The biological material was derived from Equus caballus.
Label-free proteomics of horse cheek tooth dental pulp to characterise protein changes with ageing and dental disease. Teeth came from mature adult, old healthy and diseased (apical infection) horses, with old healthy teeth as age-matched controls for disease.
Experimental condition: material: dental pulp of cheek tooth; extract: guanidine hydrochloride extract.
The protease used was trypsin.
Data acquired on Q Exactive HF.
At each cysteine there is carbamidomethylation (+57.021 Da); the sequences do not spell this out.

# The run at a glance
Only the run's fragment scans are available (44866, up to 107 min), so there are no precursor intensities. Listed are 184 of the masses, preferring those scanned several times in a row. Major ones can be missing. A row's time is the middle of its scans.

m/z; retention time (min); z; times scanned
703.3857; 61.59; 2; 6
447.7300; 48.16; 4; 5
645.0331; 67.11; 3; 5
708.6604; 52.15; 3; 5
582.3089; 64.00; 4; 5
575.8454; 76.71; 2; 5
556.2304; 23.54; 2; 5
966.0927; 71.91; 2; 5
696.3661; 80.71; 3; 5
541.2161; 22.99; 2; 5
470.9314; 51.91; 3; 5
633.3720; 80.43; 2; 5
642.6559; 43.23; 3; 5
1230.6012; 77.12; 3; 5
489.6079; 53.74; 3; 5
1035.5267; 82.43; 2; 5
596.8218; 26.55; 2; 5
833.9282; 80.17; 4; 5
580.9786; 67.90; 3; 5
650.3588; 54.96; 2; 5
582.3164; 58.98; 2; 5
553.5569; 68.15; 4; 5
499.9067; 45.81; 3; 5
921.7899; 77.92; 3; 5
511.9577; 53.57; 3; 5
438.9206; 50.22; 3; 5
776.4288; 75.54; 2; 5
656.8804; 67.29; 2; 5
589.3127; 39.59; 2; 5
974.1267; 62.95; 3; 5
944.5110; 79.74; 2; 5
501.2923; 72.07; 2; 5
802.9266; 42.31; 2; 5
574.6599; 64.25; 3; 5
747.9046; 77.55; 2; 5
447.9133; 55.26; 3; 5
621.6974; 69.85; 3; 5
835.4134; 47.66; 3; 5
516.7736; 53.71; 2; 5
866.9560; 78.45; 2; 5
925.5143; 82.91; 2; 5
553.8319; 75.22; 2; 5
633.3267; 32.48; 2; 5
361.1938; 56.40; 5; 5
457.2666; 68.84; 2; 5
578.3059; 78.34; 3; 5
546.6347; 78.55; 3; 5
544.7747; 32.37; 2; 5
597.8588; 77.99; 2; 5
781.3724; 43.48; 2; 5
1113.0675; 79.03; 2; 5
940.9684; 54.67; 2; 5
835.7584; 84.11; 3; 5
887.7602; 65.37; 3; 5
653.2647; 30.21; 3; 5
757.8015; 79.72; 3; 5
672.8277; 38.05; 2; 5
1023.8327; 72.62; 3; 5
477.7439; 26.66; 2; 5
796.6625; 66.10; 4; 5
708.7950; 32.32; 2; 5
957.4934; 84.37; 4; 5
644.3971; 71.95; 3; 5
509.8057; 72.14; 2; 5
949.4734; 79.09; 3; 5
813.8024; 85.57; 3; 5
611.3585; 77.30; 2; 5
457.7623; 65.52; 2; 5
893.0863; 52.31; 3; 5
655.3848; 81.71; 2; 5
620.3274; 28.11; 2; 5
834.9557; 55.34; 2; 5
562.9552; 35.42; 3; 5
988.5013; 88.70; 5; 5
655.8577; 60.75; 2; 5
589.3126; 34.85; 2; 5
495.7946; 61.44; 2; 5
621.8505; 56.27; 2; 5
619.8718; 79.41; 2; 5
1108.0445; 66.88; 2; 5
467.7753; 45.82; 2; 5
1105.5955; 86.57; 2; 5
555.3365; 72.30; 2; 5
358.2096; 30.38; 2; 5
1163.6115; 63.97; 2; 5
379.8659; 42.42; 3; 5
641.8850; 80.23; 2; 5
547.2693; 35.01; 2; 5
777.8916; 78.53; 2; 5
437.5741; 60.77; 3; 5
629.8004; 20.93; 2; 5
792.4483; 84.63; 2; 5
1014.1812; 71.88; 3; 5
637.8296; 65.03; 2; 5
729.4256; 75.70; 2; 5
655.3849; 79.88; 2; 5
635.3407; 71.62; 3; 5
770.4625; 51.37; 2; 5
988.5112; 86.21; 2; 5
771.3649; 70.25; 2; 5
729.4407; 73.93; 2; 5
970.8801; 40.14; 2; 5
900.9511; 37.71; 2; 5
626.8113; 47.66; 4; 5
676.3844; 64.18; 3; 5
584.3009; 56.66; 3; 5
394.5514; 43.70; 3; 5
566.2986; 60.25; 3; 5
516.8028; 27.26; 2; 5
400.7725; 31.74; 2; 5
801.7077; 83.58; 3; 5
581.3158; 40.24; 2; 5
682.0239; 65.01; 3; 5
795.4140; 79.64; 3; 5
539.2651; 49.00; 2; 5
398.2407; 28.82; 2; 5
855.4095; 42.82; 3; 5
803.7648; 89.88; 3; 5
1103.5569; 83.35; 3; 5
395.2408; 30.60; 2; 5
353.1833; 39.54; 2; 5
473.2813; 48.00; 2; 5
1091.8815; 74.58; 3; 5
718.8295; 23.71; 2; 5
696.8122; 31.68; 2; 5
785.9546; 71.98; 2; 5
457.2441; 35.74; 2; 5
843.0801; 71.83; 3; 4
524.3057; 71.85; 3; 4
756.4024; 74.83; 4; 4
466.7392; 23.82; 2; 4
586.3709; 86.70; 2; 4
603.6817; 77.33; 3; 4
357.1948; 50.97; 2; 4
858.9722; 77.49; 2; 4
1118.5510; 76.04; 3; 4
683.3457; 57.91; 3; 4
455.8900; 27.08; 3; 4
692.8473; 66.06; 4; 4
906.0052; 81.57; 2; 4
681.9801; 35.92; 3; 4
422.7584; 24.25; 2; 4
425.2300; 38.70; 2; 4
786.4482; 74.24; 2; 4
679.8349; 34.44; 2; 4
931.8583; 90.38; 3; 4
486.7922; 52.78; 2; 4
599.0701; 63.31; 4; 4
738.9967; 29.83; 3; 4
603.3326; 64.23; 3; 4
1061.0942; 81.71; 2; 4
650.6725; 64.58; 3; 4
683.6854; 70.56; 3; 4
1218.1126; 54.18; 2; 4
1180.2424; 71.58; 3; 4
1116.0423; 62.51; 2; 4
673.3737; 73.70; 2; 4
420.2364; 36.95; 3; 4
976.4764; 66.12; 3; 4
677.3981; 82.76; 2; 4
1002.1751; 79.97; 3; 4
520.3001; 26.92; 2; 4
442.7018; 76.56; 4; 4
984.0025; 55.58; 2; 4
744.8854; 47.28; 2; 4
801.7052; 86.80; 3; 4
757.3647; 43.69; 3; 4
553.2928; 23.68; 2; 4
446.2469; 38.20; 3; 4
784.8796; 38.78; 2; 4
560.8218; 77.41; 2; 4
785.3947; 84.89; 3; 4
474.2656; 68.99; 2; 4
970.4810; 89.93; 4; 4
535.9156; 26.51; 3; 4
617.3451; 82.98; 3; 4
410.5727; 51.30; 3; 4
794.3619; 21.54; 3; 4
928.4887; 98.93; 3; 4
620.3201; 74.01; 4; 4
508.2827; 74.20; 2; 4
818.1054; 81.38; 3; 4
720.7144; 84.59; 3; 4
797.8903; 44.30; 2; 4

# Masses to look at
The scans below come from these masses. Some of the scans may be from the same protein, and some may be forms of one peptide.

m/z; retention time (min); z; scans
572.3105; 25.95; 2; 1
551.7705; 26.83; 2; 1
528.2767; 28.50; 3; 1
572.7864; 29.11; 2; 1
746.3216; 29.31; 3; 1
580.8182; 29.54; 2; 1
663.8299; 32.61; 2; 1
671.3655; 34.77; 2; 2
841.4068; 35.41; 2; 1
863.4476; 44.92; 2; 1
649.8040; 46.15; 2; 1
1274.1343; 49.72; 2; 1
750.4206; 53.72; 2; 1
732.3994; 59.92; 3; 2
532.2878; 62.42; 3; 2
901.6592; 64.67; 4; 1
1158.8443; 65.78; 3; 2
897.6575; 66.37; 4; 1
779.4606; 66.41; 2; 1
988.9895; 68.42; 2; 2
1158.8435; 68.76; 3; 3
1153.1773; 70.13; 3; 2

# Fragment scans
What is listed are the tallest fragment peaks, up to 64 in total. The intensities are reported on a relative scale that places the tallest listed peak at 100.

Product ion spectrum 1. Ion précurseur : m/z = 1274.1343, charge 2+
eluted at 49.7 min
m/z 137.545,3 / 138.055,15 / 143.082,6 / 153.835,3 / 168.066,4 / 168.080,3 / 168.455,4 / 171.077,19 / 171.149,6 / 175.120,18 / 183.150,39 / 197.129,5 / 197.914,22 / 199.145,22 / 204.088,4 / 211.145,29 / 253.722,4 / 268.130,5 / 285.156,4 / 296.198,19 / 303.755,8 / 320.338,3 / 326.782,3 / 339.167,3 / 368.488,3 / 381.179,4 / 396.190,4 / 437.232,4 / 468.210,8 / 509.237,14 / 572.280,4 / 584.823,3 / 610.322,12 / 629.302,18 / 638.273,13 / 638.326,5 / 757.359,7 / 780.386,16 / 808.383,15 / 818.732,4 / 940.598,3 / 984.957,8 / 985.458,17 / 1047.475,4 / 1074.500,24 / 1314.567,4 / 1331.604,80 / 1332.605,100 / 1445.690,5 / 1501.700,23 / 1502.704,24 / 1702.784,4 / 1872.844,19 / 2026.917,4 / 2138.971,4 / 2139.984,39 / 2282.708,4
Fragment matches: y1 +R (175.12), y5 (572.28), y6 +G (629.30), y7 +Q (757.36), y10 +P(+15.99)GF (1074.50), y13 +P(+15.99)GS (1331.60), y15 +GL (1501.70), y20^2 (984.96), y22 +P(+15.99)G (2138.97), b2 +VV (199.15), b3 +P (296.20), y13-NH3 (1314.57), a2 (171.15), internal-P(+15.99)GP (268.13), internal-PP(+15.99)GA (339.17), internal-P(+15.99)GPP(+15.99) (381.18), internal-PP(+15.99)GAE (468.21), internal-P(+15.99)GPP(+15.99)GA (509.24), y20^2 13C (985.46), y13 13C (1332.61), y15 13C (1502.70)
Candidates, best first: {"VVPLP(+15.99)GPP(+15.99)GAEGLP(+15.99)GSP(+15.99)GFQGPQGDR": "35%"}
Source protein: Collagen type IV alpha 1 chain (COL4A1, A0A9L0SYP8), if the peptide is right

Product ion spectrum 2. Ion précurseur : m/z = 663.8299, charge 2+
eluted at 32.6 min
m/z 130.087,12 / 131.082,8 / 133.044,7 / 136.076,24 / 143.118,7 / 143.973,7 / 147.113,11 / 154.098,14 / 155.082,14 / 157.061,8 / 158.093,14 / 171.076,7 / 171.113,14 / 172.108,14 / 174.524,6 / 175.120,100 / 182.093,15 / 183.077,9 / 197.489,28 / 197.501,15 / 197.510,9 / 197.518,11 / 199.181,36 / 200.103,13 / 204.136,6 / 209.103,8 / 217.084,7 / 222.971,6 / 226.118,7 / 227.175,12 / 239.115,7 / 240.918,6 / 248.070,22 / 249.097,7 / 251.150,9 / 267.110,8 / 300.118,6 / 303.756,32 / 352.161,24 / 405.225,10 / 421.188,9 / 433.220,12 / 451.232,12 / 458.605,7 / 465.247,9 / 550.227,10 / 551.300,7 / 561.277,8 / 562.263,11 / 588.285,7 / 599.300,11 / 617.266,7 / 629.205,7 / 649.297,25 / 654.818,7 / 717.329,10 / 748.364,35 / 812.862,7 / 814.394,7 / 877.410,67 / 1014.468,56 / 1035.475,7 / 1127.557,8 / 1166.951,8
Fragment matches: y1 +R (175.12), y3 +MD (421.19), y4 +E (550.23), y5 +V (649.30), y6 +V (748.36), y7 +E (877.41), y8 +H (1014.47), y9 +L (1127.56), b2 +QA (200.10), y1-NH3 (158.09), b2-H2O (182.09), b2-NH3 (183.08), b4-NH3 (433.22), b5-H2O (561.28), b5-NH3 (562.26), a2 (172.11), parent-H2O^2 (654.82), internal-HE-CO (239.12), internal-HE-H2O (249.10), internal-LH (251.15), internal-HE (267.11), internal-ALHE (451.23), internal-HEVV (465.25)
Candidates, best first: {"QALHEVVEMDR": "99%"}
Source protein: Alkaline phosphatase (ALPL, A0A3Q2GYF5)

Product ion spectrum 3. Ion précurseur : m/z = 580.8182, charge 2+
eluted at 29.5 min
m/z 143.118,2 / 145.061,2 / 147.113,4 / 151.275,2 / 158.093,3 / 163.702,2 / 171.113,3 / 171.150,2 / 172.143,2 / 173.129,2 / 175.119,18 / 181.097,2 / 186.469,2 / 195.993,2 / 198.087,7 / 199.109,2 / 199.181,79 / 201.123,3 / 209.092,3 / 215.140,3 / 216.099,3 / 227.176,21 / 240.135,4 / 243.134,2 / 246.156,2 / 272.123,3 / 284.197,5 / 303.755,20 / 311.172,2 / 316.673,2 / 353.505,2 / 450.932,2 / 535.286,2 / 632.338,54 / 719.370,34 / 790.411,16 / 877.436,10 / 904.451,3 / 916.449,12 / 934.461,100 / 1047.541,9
Fragment matches: y1 +R (175.12), y5 (535.29), y6 +P (632.34), y6^2 (316.67), y7 +S (719.37), y8 +A (790.41), y9 +S (877.44), y10 +G (934.46), y11 +L (1047.54), b2 +LL (227.18), b3 +G (284.20), y1-NH3 (158.09), y10-H2O (916.45), a2 (199.18), internal-LG-CO (143.12), internal-GS (145.06), internal-LG (171.11), internal-GSA-H2O (198.09), internal-GSA (216.10), internal-SPS (272.12)
Candidates, best first: {"LLGSASPSSSVR": "99%"}
Source protein: Peripherin (PRPH, F7DQ79)

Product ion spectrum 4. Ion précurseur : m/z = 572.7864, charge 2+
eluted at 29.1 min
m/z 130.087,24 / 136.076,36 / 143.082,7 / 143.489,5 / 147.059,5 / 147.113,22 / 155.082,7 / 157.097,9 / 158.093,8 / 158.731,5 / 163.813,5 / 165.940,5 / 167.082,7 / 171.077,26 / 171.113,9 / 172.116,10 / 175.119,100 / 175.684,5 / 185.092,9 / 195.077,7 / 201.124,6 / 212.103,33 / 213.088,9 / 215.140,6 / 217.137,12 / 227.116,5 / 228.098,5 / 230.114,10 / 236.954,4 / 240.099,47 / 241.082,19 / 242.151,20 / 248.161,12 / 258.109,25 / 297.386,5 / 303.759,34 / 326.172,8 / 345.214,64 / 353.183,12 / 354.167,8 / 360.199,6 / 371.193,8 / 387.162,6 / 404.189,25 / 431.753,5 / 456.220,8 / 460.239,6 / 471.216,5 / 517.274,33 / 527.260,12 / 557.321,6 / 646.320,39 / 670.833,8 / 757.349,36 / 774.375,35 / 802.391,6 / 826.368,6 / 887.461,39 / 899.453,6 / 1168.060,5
Fragment matches: y1 +R (175.12), y3 +ND (404.19), y4 +L (517.27), y5 +E (646.32), y6 +Q (774.38), y7 +L (887.46), b2 +QE (258.11), b3 +L (371.19), y1-NH3 (158.09), y3-NH3 (387.16), y6-NH3 (757.35), b2-H2O (240.10), b2-NH3 (241.08), b3-H2O (353.18), b3-NH3 (354.17), a2 (230.11), internal-LQ (242.15)
Candidates, best first: {"QELQELNDR": "99%"}
Source protein: Peripherin (PRPH, F7DQ79)

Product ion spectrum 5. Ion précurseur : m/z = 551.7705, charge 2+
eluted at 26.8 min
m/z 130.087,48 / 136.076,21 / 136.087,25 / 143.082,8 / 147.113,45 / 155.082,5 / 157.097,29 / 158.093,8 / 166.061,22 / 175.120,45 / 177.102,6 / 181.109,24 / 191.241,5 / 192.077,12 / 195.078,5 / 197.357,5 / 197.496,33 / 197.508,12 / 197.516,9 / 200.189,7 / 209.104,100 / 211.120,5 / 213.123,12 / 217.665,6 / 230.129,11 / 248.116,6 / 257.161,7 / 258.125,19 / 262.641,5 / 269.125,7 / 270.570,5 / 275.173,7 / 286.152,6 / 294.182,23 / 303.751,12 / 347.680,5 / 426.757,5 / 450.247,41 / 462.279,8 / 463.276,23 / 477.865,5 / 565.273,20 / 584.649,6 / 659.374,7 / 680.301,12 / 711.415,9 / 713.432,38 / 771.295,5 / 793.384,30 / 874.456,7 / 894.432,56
Fragment matches: y1 +R (175.12), y3 +FQ (450.25), y4 +D (565.27), y5 +D (680.30), y6 +L (793.38), y7 +T (894.43), b2 +AH (209.10), y1-NH3 (158.09), y2-NH3 (286.15), a2 (181.11)
Candidates, best first: {"AHTLDDFQR": "99%"}
Source protein: Structural maintenance of chromosomes protein (SMC1A, A0A5F5PWV0)

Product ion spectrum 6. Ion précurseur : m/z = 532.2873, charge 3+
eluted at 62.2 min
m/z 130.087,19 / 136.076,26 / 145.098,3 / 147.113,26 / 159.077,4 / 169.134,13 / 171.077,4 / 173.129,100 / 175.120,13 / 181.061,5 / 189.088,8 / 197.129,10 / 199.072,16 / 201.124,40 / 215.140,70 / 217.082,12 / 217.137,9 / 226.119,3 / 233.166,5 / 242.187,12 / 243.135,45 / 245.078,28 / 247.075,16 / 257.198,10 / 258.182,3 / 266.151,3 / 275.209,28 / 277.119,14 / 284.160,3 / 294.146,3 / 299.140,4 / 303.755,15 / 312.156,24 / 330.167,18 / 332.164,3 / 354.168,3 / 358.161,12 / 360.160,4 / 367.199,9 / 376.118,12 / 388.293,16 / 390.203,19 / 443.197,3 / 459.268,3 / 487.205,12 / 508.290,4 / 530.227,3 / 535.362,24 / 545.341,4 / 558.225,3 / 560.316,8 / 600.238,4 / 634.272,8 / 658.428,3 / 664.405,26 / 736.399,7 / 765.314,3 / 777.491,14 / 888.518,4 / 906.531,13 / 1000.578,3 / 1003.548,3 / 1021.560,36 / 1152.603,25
Fragment matches: y1 +K (147.11), y2 +K (275.21), y3 +L (388.29), y4 +F (535.36), y5 +E (664.41), y6 +I (777.49), y7 +E (906.53), y8 +D (1021.56), y9 +M (1152.60), b2 +IE (243.14), b3 +S (330.17), y1-NH3 (130.09), y2-H2O (257.20), y2-NH3 (258.18), y7-H2O (888.52), y8-H2O (1003.55), b3-H2O (312.16), a2 (215.14), internal-SL-CO (173.13), internal-ES-CO (189.09), internal-ES-H2O (199.07), internal-SL (201.12), internal-ES (217.08), internal-LK (242.19), internal-DE (245.08), internal-MD (247.08), internal-EF (277.12), internal-SLM (332.16), internal-DEI (358.16), internal-LMD (360.16), internal-MDE (376.12), internal-IEF (390.20), internal-DEIE (487.21)
Candidates, best first: {"IESLMDEIEFLKK": "99%"}
Source protein: Peripherin (PRPH, F7DQ79)

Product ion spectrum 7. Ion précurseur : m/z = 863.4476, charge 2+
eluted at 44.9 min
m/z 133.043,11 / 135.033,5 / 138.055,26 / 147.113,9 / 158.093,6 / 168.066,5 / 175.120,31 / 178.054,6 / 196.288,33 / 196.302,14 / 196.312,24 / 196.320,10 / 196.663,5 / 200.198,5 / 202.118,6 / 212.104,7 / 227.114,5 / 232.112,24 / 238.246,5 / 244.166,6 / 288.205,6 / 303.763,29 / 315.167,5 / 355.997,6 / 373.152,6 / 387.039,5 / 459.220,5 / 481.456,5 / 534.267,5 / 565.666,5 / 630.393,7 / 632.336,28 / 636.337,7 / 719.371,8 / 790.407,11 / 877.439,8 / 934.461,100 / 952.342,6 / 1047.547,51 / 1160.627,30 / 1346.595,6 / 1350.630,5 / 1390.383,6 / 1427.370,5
Fragment matches: y1 +R (175.12), y6 (632.34), y7 +S (719.37), y8 +A (790.41), y9 +S (877.44), y10 +G (934.46), y11 +L (1047.55), y12 +L (1160.63), y1-NH3 (158.09), y10-NH3^2 (459.22)
Candidates, best first: {"FSSSRLLGSASPSSSVR at M+1": "90%"}
Source protein: Peripherin (PRPH, F7DQ79)

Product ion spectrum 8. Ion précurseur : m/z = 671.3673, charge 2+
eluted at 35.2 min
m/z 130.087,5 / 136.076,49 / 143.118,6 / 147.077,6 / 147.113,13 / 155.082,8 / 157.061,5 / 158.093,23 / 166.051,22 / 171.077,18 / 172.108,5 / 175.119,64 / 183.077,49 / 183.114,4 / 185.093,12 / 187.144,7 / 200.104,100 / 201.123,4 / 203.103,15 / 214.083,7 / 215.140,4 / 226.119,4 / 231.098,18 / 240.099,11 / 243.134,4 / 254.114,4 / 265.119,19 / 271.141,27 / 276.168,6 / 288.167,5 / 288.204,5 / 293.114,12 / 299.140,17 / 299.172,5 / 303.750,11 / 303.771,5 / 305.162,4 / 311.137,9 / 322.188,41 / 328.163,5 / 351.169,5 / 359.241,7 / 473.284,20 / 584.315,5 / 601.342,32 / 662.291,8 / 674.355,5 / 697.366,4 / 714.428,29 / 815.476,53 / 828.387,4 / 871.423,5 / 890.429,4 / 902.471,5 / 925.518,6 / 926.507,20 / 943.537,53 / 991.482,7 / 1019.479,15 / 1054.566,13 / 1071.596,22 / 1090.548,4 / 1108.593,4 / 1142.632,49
Fragment matches: y1 +R (175.12), y2 +L (288.20), y3 +A (359.24), y4 +N (473.28), y5 +Q (601.34), y6 +L (714.43), y7 +T (815.48), y8 +Q (943.54), y9 +Q (1071.60), y10 +A (1142.63), b2 +AQ (200.10), b3 +A (271.14), y1-NH3 (158.09), y5-NH3 (584.32), y8-H2O (925.52), y8-NH3 (926.51), y9-NH3 (1054.57), b2-NH3 (183.08), b3-NH3 (254.11), a2 (172.11), internal-TL-CO (187.14), internal-TL (215.14), internal-NAL (299.17), internal-QAQ (328.16)
Candidates, best first: {"AQAQQTLQNALR": "99%"}
Source protein: Alkaline phosphatase (ALPL, A0A3Q2GYF5)

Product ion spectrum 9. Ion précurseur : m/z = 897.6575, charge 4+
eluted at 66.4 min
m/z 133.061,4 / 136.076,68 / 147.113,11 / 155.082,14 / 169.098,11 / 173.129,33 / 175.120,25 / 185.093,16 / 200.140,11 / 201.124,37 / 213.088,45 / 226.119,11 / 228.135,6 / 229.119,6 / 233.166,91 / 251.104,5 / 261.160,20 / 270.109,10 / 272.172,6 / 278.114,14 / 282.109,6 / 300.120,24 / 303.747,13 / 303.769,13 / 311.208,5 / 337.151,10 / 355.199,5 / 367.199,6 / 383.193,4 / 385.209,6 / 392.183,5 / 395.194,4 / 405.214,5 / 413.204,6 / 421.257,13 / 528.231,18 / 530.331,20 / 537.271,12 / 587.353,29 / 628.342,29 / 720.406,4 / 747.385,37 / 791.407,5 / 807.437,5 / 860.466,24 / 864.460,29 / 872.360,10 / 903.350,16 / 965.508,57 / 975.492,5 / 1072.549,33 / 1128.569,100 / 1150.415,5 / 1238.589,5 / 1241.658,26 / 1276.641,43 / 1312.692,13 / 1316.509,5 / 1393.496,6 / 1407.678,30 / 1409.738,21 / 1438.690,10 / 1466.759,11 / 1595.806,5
Fragment matches: y1 +K (147.11), y5 (530.33), y6 +G (587.35), y7 +C (747.39), y8 +I (860.47), y9 +D (975.49), y10 +P (1072.55), y12 +FG (1276.64), y13 +M (1407.68), b2 +LF (261.16), a2 (233.17), internal-GPD (270.11), internal-PDS-H2O (282.11), internal-PDS (300.12), internal-GPDI (383.19), internal-PDSL (413.20), internal-PDSLD (528.23), imm(Y) (136.08)
Candidates, best first: {"LFPDSLDQTDMHGDSEYNIMFGPDICGPGTKK at M+2": "60%", "LFPDSLDQTDMHGDSEYN(+0.98)IMFGPDICGPGTKK at M+1": "20%", "LFPDSLDQ(+0.98)TDMHGDSEYNIMFGPDICGPGTKK at M+1": "5%"}
The 1 Da shift has two readings: isotope or deamidation.
Source protein: Calreticulin (A0A9L0RBQ7)

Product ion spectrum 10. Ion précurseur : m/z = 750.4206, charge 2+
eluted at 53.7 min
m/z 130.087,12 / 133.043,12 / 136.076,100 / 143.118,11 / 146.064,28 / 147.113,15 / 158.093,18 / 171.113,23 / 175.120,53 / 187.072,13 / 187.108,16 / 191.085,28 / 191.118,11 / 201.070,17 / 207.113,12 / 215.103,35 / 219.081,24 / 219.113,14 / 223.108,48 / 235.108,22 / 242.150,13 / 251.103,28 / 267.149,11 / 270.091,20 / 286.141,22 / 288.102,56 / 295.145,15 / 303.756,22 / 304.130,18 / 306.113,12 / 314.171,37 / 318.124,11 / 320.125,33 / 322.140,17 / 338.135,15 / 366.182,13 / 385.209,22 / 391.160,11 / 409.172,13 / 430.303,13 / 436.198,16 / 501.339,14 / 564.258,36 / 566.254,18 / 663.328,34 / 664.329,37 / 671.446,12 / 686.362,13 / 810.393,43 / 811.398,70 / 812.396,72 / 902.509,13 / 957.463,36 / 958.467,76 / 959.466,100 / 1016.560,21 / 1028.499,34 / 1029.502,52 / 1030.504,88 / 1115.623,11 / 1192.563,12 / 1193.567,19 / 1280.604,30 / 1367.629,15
Fragment matches: y1 +K (147.11), y4 +VAI (430.30), y5 +A (501.34), y7 +GI (671.45), y9 +CA (902.51), y10 +N (1016.56), y11 +V (1115.62), b2 +VD (215.10), b3 +V (314.17), b4 +A (385.21), y1-NH3 (130.09), a2 (187.11), imm(C(cam)) (133.04)
Candidates, best first: {"VDVAVNCAGIAVAIK": "90%"}
Source protein: Structural maintenance of chromosomes protein (SMC1A, A0A5F5PWV0)
Probably mixed in: MSSYAFFVQTCR [z=2] - y1 (175.12), b2 (219.08), b3 (306.11), y3 (436.20), y4 (564.26), y5 (663.33), y6 (810.39), y7 (957.46), y8 (1028.50)

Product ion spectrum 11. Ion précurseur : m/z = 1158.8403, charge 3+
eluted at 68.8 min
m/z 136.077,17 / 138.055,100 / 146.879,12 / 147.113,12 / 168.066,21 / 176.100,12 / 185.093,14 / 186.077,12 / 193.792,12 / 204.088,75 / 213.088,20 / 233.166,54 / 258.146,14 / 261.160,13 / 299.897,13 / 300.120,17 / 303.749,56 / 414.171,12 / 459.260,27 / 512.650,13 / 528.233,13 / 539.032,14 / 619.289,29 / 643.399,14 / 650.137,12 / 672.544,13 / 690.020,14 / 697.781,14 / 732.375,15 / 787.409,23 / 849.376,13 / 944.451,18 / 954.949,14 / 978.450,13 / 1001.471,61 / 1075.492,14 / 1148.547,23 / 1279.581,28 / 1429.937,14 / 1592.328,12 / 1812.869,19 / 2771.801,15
Fragment matches: y1 +K (147.11), y5 (459.26), y6 +C (619.29), y7 +I (732.38), y9 +PD (944.45), y10 +G (1001.47), y11 +F (1148.55), y12 +M (1279.58), b2 +LF (261.16), a2 (233.17), internal-PDS (300.12), internal-PDSLD (528.23), imm(Y) (136.08)
Candidates, best first: {"LFPDSLDQTDM(+15.99)HGDSEYNIMFGPDICGPGTK at M+1": "45%", "LFP(+15.99)DSLDQTDMHGDSEYNIMFGPDICGPGTK at M+1": "25%", "LFPDSLDQTDM(+15.99)HGDSEYN(+0.98)IMFGPDICGPGTK": "10%"}
Source protein: Calreticulin (A0A9L0RBQ7)

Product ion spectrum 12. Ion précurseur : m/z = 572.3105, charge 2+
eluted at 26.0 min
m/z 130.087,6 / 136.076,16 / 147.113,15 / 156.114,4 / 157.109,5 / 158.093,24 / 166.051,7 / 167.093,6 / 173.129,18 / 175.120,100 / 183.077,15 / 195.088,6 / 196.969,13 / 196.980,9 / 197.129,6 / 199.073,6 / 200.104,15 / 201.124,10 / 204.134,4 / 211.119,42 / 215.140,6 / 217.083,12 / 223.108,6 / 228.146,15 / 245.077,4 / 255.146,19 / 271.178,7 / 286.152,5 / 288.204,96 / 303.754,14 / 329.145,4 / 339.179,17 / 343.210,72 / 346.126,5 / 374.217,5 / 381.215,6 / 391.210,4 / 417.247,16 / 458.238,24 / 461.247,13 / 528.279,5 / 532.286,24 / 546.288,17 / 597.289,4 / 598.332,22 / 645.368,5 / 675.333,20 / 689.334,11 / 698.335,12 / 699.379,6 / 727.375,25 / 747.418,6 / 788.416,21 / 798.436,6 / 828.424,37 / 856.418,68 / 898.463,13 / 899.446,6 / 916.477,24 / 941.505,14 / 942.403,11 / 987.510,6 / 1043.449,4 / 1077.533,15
Fragment matches: y1 +R (175.12), y2 +L (288.20), y3 +E (417.25), y4 +E (546.29), y5 +E (675.33), y6 +L (788.42), y7 +Q (916.48), b2 +AR (228.15), b5 +QLE (598.33), b6 +E (727.38), b7 +E (856.42), y1-H2O (157.11), y1-NH3 (158.09), y2-NH3 (271.18), y4-H2O (528.28), y7-H2O (898.46), y7-NH3 (899.45), b2-NH3 (211.12), b3-NH3 (339.18), a6 (699.38), a7 (828.42)
Candidates, best first: {"ARQLEEELR": "90%"}

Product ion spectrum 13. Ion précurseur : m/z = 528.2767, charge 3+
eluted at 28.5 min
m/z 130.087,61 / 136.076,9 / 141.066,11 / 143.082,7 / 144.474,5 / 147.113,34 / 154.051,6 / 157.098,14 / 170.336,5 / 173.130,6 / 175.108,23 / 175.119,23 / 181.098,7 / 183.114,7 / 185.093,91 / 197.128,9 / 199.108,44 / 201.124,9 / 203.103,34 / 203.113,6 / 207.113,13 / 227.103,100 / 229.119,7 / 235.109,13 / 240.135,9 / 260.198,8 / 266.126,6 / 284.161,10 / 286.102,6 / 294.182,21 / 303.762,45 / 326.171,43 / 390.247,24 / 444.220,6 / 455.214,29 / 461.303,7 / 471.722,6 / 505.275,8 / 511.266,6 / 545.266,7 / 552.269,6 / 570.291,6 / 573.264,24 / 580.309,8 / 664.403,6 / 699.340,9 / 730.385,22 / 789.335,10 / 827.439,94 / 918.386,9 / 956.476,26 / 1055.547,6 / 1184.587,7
Fragment matches: y1 +K (147.11), y3 +SR (390.25), y4 +D (505.28), y6 +PQ (730.39), y7 +P (827.44), y8 +E (956.48), y9 +V (1055.55), y10 +E (1184.59), b2 +TT (203.10), y1-NH3 (130.09), b2-H2O (185.09), b3-H2O (284.16), a2 (175.11), internal-TV-CO (173.13), internal-TV-H2O (183.11), internal-VP (197.13), internal-PE-CO (199.11), internal-TV (201.12), internal-PE (227.10), internal-EV (229.12), internal-VPE (326.17), internal-PEVE (455.21), internal-PEVEP (552.27)
Candidates, best first: {"TTVPEVEPPQDSRK": "99%"}
Source protein: Peripherin (PRPH, F7DQ79)

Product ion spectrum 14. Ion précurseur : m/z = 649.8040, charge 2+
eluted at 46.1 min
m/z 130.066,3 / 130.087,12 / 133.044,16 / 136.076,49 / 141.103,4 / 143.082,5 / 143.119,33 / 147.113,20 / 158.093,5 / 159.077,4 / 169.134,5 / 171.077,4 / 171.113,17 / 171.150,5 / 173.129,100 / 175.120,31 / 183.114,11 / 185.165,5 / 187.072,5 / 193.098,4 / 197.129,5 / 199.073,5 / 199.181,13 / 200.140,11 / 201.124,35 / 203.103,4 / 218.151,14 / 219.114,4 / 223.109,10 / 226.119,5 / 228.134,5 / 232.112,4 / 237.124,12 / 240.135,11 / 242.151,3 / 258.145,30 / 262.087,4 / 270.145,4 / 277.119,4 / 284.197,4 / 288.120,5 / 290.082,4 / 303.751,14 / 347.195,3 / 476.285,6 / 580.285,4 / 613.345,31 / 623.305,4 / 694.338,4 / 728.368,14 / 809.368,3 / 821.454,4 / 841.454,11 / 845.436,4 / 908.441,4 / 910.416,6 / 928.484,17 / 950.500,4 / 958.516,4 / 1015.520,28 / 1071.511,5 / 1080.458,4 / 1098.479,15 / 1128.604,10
Fragment matches: y1 +K (147.11), y2 +A (218.15), y3 +E (347.20), y5 +FE (623.31), y6 +A (694.34), y7 +D (809.37), y8 +T (910.42), y10 +GM (1098.48), b2 +SL (201.12), b3 +G (258.15), y1-NH3 (130.09), y2-H2O (200.14), b2-H2O (183.11), b3-H2O (240.14), a2 (173.13), internal-TDA (288.12)
Candidates, best first: {"SLGMTDAFEEAK": "99%"}
Source protein: Serpin B8 (SERPINB8, A0A3Q2LD63)

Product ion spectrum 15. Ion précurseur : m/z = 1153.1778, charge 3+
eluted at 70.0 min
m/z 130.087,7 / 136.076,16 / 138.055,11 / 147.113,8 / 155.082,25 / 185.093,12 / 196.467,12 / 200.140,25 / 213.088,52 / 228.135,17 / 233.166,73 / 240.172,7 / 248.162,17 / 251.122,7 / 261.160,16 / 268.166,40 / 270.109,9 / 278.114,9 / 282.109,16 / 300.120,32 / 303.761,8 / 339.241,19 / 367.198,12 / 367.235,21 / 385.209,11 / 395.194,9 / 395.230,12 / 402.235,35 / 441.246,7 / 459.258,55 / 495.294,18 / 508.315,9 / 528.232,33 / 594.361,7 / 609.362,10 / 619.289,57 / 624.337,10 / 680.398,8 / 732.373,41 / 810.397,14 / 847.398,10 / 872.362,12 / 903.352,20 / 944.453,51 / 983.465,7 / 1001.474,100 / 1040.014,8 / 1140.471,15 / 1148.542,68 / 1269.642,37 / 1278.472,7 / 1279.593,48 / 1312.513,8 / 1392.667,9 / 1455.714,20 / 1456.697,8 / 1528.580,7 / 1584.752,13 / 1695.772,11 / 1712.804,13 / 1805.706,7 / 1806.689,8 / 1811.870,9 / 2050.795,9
Fragment matches: y1 +K (147.11), y2 +T (248.16), y4 +PG (402.24), y5 +G (459.26), y6 +C (619.29), y7 +I (732.37), y8 +D (847.40), y9 +P (944.45), y10 +G (1001.47), y11 +F (1148.54), y12 +M (1279.59), y13 +I (1392.67), b2 +LF (261.16), y1-NH3 (130.09), y4-NH3 (385.21), y5-H2O (441.25), y10-H2O (983.47), a2 (233.17), internal-GP (155.08), internal-PD-CO (185.09), internal-NI-CO (200.14), internal-PD (213.09), internal-NI (228.14), internal-GPD (270.11), internal-YN (278.11), internal-PDS-H2O (282.11), internal-PDS (300.12), internal-PDSLD (528.23), imm(Y) (136.08)
Candidates, best first: {"LFPDSLDQTDMHGDSEYNIMFGPDICGPGTK": "90%"}
Source protein: Calreticulin (A0A9L0RBQ7)

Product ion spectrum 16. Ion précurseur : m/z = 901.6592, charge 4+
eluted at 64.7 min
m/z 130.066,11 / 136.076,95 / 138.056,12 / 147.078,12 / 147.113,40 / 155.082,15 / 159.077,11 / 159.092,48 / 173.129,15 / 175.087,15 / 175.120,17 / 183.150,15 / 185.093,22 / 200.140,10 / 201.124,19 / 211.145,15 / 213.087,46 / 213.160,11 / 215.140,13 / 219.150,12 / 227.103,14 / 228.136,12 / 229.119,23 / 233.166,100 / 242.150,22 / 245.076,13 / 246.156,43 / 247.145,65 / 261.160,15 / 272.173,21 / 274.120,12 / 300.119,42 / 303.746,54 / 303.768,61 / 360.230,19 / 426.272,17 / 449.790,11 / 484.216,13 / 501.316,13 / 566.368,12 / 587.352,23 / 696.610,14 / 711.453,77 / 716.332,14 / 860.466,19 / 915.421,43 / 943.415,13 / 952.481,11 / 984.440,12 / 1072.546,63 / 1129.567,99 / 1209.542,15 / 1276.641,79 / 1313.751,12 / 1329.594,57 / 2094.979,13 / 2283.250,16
Fragment matches: y1 +K (147.11), y6 (587.35), y8 +IC (860.47), y10 +PD (1072.55), y11 +G (1129.57), y12 +F (1276.64), b2 +LF (261.16), a2 (233.17), internal-PDS (300.12), imm(Y) (136.08)
Candidates, best first: {"LFPDSLDQTDM(+15.99)HGDSEYNIMFGPDICGPGTKK at M+2": "20%", "LFPDSLDQTDMHGDSEYNIM(+15.99)FGPDICGPGTKK at M+2": "20%", "LFP(+15.99)DSLDQTDMHGDSEYNIMFGPDICGPGTKK at M+2": "15%"}
Localization is not certain.
Source protein: Calreticulin (A0A9L0RBQ7), if the peptide is right

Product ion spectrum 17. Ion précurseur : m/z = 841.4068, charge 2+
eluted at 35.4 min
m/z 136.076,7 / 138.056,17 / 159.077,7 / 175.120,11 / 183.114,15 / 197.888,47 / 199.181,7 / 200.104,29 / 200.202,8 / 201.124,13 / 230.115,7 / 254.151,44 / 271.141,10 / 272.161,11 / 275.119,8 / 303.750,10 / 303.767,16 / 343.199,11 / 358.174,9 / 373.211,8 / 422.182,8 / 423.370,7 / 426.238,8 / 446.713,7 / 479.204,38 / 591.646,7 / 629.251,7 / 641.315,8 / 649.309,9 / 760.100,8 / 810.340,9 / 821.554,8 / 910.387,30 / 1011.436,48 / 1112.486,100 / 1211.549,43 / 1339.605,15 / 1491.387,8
Fragment matches: y1 +R (175.12), y3 +SC (422.18), y4 +G (479.20), y6 +AV (649.31), y8 +TC (910.39), y9 +T (1011.44), y10 +T (1112.49), y11 +V (1211.55), y12 +Q (1339.61), b2 +LS (201.12), b3 +A (272.16), b4 +A (343.20), b2-H2O (183.11), b3-H2O (254.15), internal-SA (159.08), internal-AQ (200.10), internal-SAA (230.12), internal-AAQ (271.14), internal-SAAQ (358.17)
Candidates, best first: {"LSAAQVTTTCAVGSCR": "99%"}
Source protein: AIG1-type G domain-containing protein (LOC111773285, F7AD09)

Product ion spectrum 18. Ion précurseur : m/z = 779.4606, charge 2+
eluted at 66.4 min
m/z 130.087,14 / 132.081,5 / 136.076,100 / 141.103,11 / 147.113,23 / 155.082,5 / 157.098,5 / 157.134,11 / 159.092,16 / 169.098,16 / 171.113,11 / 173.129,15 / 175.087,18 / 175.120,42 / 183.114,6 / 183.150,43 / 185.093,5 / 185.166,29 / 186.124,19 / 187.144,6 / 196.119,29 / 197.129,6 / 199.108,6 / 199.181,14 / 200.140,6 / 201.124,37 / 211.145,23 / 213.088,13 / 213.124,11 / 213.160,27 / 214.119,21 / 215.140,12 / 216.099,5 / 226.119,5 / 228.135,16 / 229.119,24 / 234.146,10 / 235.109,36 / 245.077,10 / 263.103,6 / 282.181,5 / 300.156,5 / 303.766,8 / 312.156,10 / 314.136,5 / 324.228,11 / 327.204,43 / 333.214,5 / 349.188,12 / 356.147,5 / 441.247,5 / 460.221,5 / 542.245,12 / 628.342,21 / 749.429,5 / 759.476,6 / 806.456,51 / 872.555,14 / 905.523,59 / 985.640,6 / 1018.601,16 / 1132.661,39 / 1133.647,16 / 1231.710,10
Fragment matches: y1 +R (175.12), y6 (749.43), y7 +G (806.46), y8 +V (905.52), y9 +L (1018.60), y10 +N (1132.66), y11 +V (1231.71), b2 +VL (213.16), b3 +N (327.20), a2 (185.17), internal-LNVN (441.25)
Candidates, best first: {"VLNVNLVGTFNVIR": "99%"}
Source protein: Structural maintenance of chromosomes protein (SMC1A, A0A5F5PWV0)

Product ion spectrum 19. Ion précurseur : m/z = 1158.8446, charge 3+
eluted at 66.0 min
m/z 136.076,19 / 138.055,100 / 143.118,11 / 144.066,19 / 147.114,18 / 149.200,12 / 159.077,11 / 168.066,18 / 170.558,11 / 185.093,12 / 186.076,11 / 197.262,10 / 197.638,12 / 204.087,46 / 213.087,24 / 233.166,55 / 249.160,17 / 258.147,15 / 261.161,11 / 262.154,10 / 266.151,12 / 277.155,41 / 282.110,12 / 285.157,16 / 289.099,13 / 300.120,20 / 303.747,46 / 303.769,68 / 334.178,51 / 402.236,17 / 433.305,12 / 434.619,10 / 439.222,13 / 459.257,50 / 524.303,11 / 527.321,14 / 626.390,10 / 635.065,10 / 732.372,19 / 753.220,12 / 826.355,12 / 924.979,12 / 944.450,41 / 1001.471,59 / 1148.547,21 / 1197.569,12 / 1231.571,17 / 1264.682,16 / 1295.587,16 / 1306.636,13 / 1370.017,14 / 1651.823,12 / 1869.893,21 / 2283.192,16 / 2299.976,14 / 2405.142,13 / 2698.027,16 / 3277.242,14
Fragment matches: y1 +K (147.11), y4 +PGT (402.24), y5 +G (459.26), y7 +IC (732.37), y9 +PD (944.45), y10 +G (1001.47), y11 +F (1148.55), y12 +M(+15.99) (1295.59), b2 +LF (261.16), a2 (233.17), internal-PDS-H2O (282.11), internal-PDS (300.12), imm(Y) (136.08)
Candidates, best first: {"LFPDSLDQTDMHGDSEYNIM(+15.99)FGPDICGPGTK at M+1": "85%"}
Source protein: Calreticulin (A0A9L0RBQ7)

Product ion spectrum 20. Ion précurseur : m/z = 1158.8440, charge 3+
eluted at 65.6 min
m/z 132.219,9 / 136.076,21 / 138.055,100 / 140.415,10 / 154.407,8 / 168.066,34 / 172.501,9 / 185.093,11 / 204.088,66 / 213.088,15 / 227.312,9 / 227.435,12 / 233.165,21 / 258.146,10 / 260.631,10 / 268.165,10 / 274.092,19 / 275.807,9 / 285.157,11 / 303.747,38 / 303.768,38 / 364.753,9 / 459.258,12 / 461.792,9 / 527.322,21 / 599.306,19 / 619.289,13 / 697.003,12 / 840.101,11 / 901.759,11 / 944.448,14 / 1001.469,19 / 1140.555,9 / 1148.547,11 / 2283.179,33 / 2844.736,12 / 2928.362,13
Fragment matches: y5 (459.26), y6 +C (619.29), y9 +PDI (944.45), y10 +G (1001.47), y11 +F (1148.55), a2 (233.17), imm(Y) (136.08)
Candidates, best first: {"LFPDSLDQTDMHGDSEYNIM(+15.99)FGPDICGPGTK at M+1": "35%", "LFPDSLDQTDM(+15.99)HGDSEYNIMFGPDICGPGTK at M+1": "15%", "LFP(+15.99)DSLDQTDMHGDSEYNIMFGPDICGPGTK at M+1": "10%"}
Localization is not certain.
Source protein: Calreticulin (A0A9L0RBQ7), if the peptide is right

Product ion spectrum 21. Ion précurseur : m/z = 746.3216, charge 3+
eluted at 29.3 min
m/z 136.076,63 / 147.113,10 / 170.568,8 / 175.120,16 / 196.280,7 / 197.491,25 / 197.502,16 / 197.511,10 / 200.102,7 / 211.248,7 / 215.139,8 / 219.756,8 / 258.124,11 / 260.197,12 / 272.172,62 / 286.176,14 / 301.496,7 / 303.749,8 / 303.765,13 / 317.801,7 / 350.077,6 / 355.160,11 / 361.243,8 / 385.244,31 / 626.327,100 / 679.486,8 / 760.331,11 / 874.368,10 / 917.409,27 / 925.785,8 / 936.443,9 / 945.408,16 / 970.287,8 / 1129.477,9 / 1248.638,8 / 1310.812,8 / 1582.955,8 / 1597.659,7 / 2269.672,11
Fragment matches: y1 +R (175.12), y2 +P (272.17), y5 +PQE (626.33), y10 (1129.48), b6 (760.33), b7 +N (874.37), b8 +A (945.41), internal-PQE (355.16), imm(Y) (136.08)
Candidates, best first: {"MVRDEENAYGSEDDPQEPR": "90%"}
Source protein: AIG1-type G domain-containing protein (LOC111773285, F7AD09)

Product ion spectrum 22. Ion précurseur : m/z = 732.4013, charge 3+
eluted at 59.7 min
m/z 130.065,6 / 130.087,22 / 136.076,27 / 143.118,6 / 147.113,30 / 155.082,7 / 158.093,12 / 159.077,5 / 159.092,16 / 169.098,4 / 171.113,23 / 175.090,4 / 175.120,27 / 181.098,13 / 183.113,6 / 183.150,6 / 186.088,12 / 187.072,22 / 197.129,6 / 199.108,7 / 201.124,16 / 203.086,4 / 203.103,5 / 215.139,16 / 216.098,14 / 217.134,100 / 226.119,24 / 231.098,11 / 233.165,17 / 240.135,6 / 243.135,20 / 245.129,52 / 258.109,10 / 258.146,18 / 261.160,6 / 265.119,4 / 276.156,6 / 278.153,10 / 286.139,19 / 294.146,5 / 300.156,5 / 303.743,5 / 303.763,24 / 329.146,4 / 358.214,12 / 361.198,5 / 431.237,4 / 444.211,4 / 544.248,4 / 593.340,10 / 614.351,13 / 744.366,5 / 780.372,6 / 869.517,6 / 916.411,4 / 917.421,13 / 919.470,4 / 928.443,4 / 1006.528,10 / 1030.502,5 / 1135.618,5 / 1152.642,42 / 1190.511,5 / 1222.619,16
Fragment matches: y1 +K (147.11), y2 +E (276.16), y6 (614.35), y8 +RV (869.52), y11 +PAD (1152.64), b2 +PF (245.13), b3 +L (358.21), y1-NH3 (130.09), y2-H2O (258.15), y11-NH3 (1135.62), a2 (217.13), internal-PAG (226.12), internal-GLE (300.16), internal-LDTN (444.21)
Candidates, best first: {"PFLELDTNLPADRVPAGLEK": "90%"}
Source protein: D-dopachrome decarboxylase (DDT, F6VPI8)

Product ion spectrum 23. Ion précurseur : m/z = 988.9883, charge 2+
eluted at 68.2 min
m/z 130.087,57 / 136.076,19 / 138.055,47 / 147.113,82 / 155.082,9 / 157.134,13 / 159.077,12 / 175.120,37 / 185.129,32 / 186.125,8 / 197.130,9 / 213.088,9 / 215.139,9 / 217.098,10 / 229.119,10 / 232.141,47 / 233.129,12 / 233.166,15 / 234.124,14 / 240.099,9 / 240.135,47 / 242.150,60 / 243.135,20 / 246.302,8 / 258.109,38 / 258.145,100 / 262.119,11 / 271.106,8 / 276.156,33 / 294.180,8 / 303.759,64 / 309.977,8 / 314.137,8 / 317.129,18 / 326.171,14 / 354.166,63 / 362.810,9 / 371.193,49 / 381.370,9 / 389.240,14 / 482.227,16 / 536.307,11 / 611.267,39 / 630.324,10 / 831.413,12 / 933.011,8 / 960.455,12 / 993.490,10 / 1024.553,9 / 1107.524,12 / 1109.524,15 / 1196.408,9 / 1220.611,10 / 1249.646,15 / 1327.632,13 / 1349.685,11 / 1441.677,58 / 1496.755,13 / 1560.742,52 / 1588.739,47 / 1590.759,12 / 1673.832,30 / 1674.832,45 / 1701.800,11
Fragment matches: y1 +K (147.11), y2 +E (276.16), y3 +I (389.24), y4 +F (536.31), y8 (1024.55), b3 +(-17.03)-QEL (354.17), b4 +Q (482.23), b5 +E (611.27), b9 (1109.52), b11 +FA (1327.63), b12 +N (1441.68), b13 +F (1588.74), y1-NH3 (130.09), y2-H2O (258.15), y11-NH3 (1349.69), a2 (213.09), a3 (326.17), a13 (1560.74), internal-ELQ (371.19)
Candidates, best first: {"(-17.03)-QELQELNDRFANFIEK": "99%"}
Source protein: Peripherin (PRPH, F7DQ79)

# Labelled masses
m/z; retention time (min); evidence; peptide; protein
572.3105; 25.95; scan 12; ARQLEEELR; -
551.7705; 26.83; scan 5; AHTLDDFQR; SMC1A
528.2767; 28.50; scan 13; TTVPEVEPPQDSRK; PRPH
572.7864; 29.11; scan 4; QELQELNDR; PRPH
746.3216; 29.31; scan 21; MVRDEENAYGSEDDPQEPR; AIG1-type G domain-containing protein (F7AD09)
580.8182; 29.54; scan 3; LLGSASPSSSVR; PRPH
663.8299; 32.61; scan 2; QALHEVVEMDR; ALPL
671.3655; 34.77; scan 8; AQAQQTLQNALR; ALPL
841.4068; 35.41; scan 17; LSAAQVTTTCAVGSCR; AIG1-type G domain-containing protein (F7AD09)
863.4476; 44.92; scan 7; FSSSRLLGSASPSSSVR at M+1; PRPH
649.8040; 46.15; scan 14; SLGMTDAFEEAK; SERPINB8
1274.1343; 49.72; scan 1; VVPLP(+15.99)GPP(+15.99)GAEGLP(+15.99)GSP(+15.99)GFQGPQGDR (only a guess); COL4A1, if the peptide is right
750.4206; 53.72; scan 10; VDVAVNCAGIAVAIK; SMC1A
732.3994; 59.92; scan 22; PFLELDTNLPADRVPAGLEK; DDT
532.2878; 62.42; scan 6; IESLMDEIEFLKK; PRPH
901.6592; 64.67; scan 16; LFPDSLDQTDM(+15.99)HGDSEYNIMFGPDICGPGTKK at M+2 (only a guess); Calreticulin (A0A9L0RBQ7), if the peptide is right
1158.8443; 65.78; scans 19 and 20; LFPDSLDQTDMHGDSEYNIM(+15.99)FGPDICGPGTK at M+1; Calreticulin (A0A9L0RBQ7)
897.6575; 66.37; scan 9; LFPDSLDQTDMHGDSEYNIMFGPDICGPGTKK at M+2 (uncertain); Calreticulin (A0A9L0RBQ7)
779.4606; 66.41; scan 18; VLNVNLVGTFNVIR; SMC1A
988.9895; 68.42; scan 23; (-17.03)-QELQELNDRFANFIEK; PRPH
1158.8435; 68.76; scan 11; LFPDSLDQTDM(+15.99)HGDSEYNIMFGPDICGPGTK at M+1 (modification uncertain); Calreticulin (A0A9L0RBQ7)
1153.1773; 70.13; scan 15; LFPDSLDQTDMHGDSEYNIMFGPDICGPGTK; Calreticulin (A0A9L0RBQ7)

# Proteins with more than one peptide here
- Scans 2 and 8: 2 peptides of Alkaline phosphatase (ALPL, A0A3Q2GYF5). These scans cover residues 116-127 and 432-442 of its 609 residues.
- Scans 3, 4, 6, 7, 13 and 23: 6 peptides of Peripherin (PRPH, F7DQ79). These scans cover residues 39-55, 98-113, 217-229 and 420-433 of its 467 residues.
- Scans 5, 10 and 18: 3 peptides of Structural maintenance of chromosomes protein (SMC1A, A0A5F5PWV0). These scans cover residues 85-99 and 108-130 of its 1395 residues.
- Scans 9, 11, 15 and 19: 2 peptides of Calreticulin (A0A9L0RBQ7). These scans cover residues 112-143 of its 412 residues. Scans 16 and 20 may belong here too.
- Scans 17 and 21: 2 peptides of AIG1-type G domain-containing protein (LOC111773285, F7AD09). These scans cover residues 6-24 and 54-69 of its 306 residues.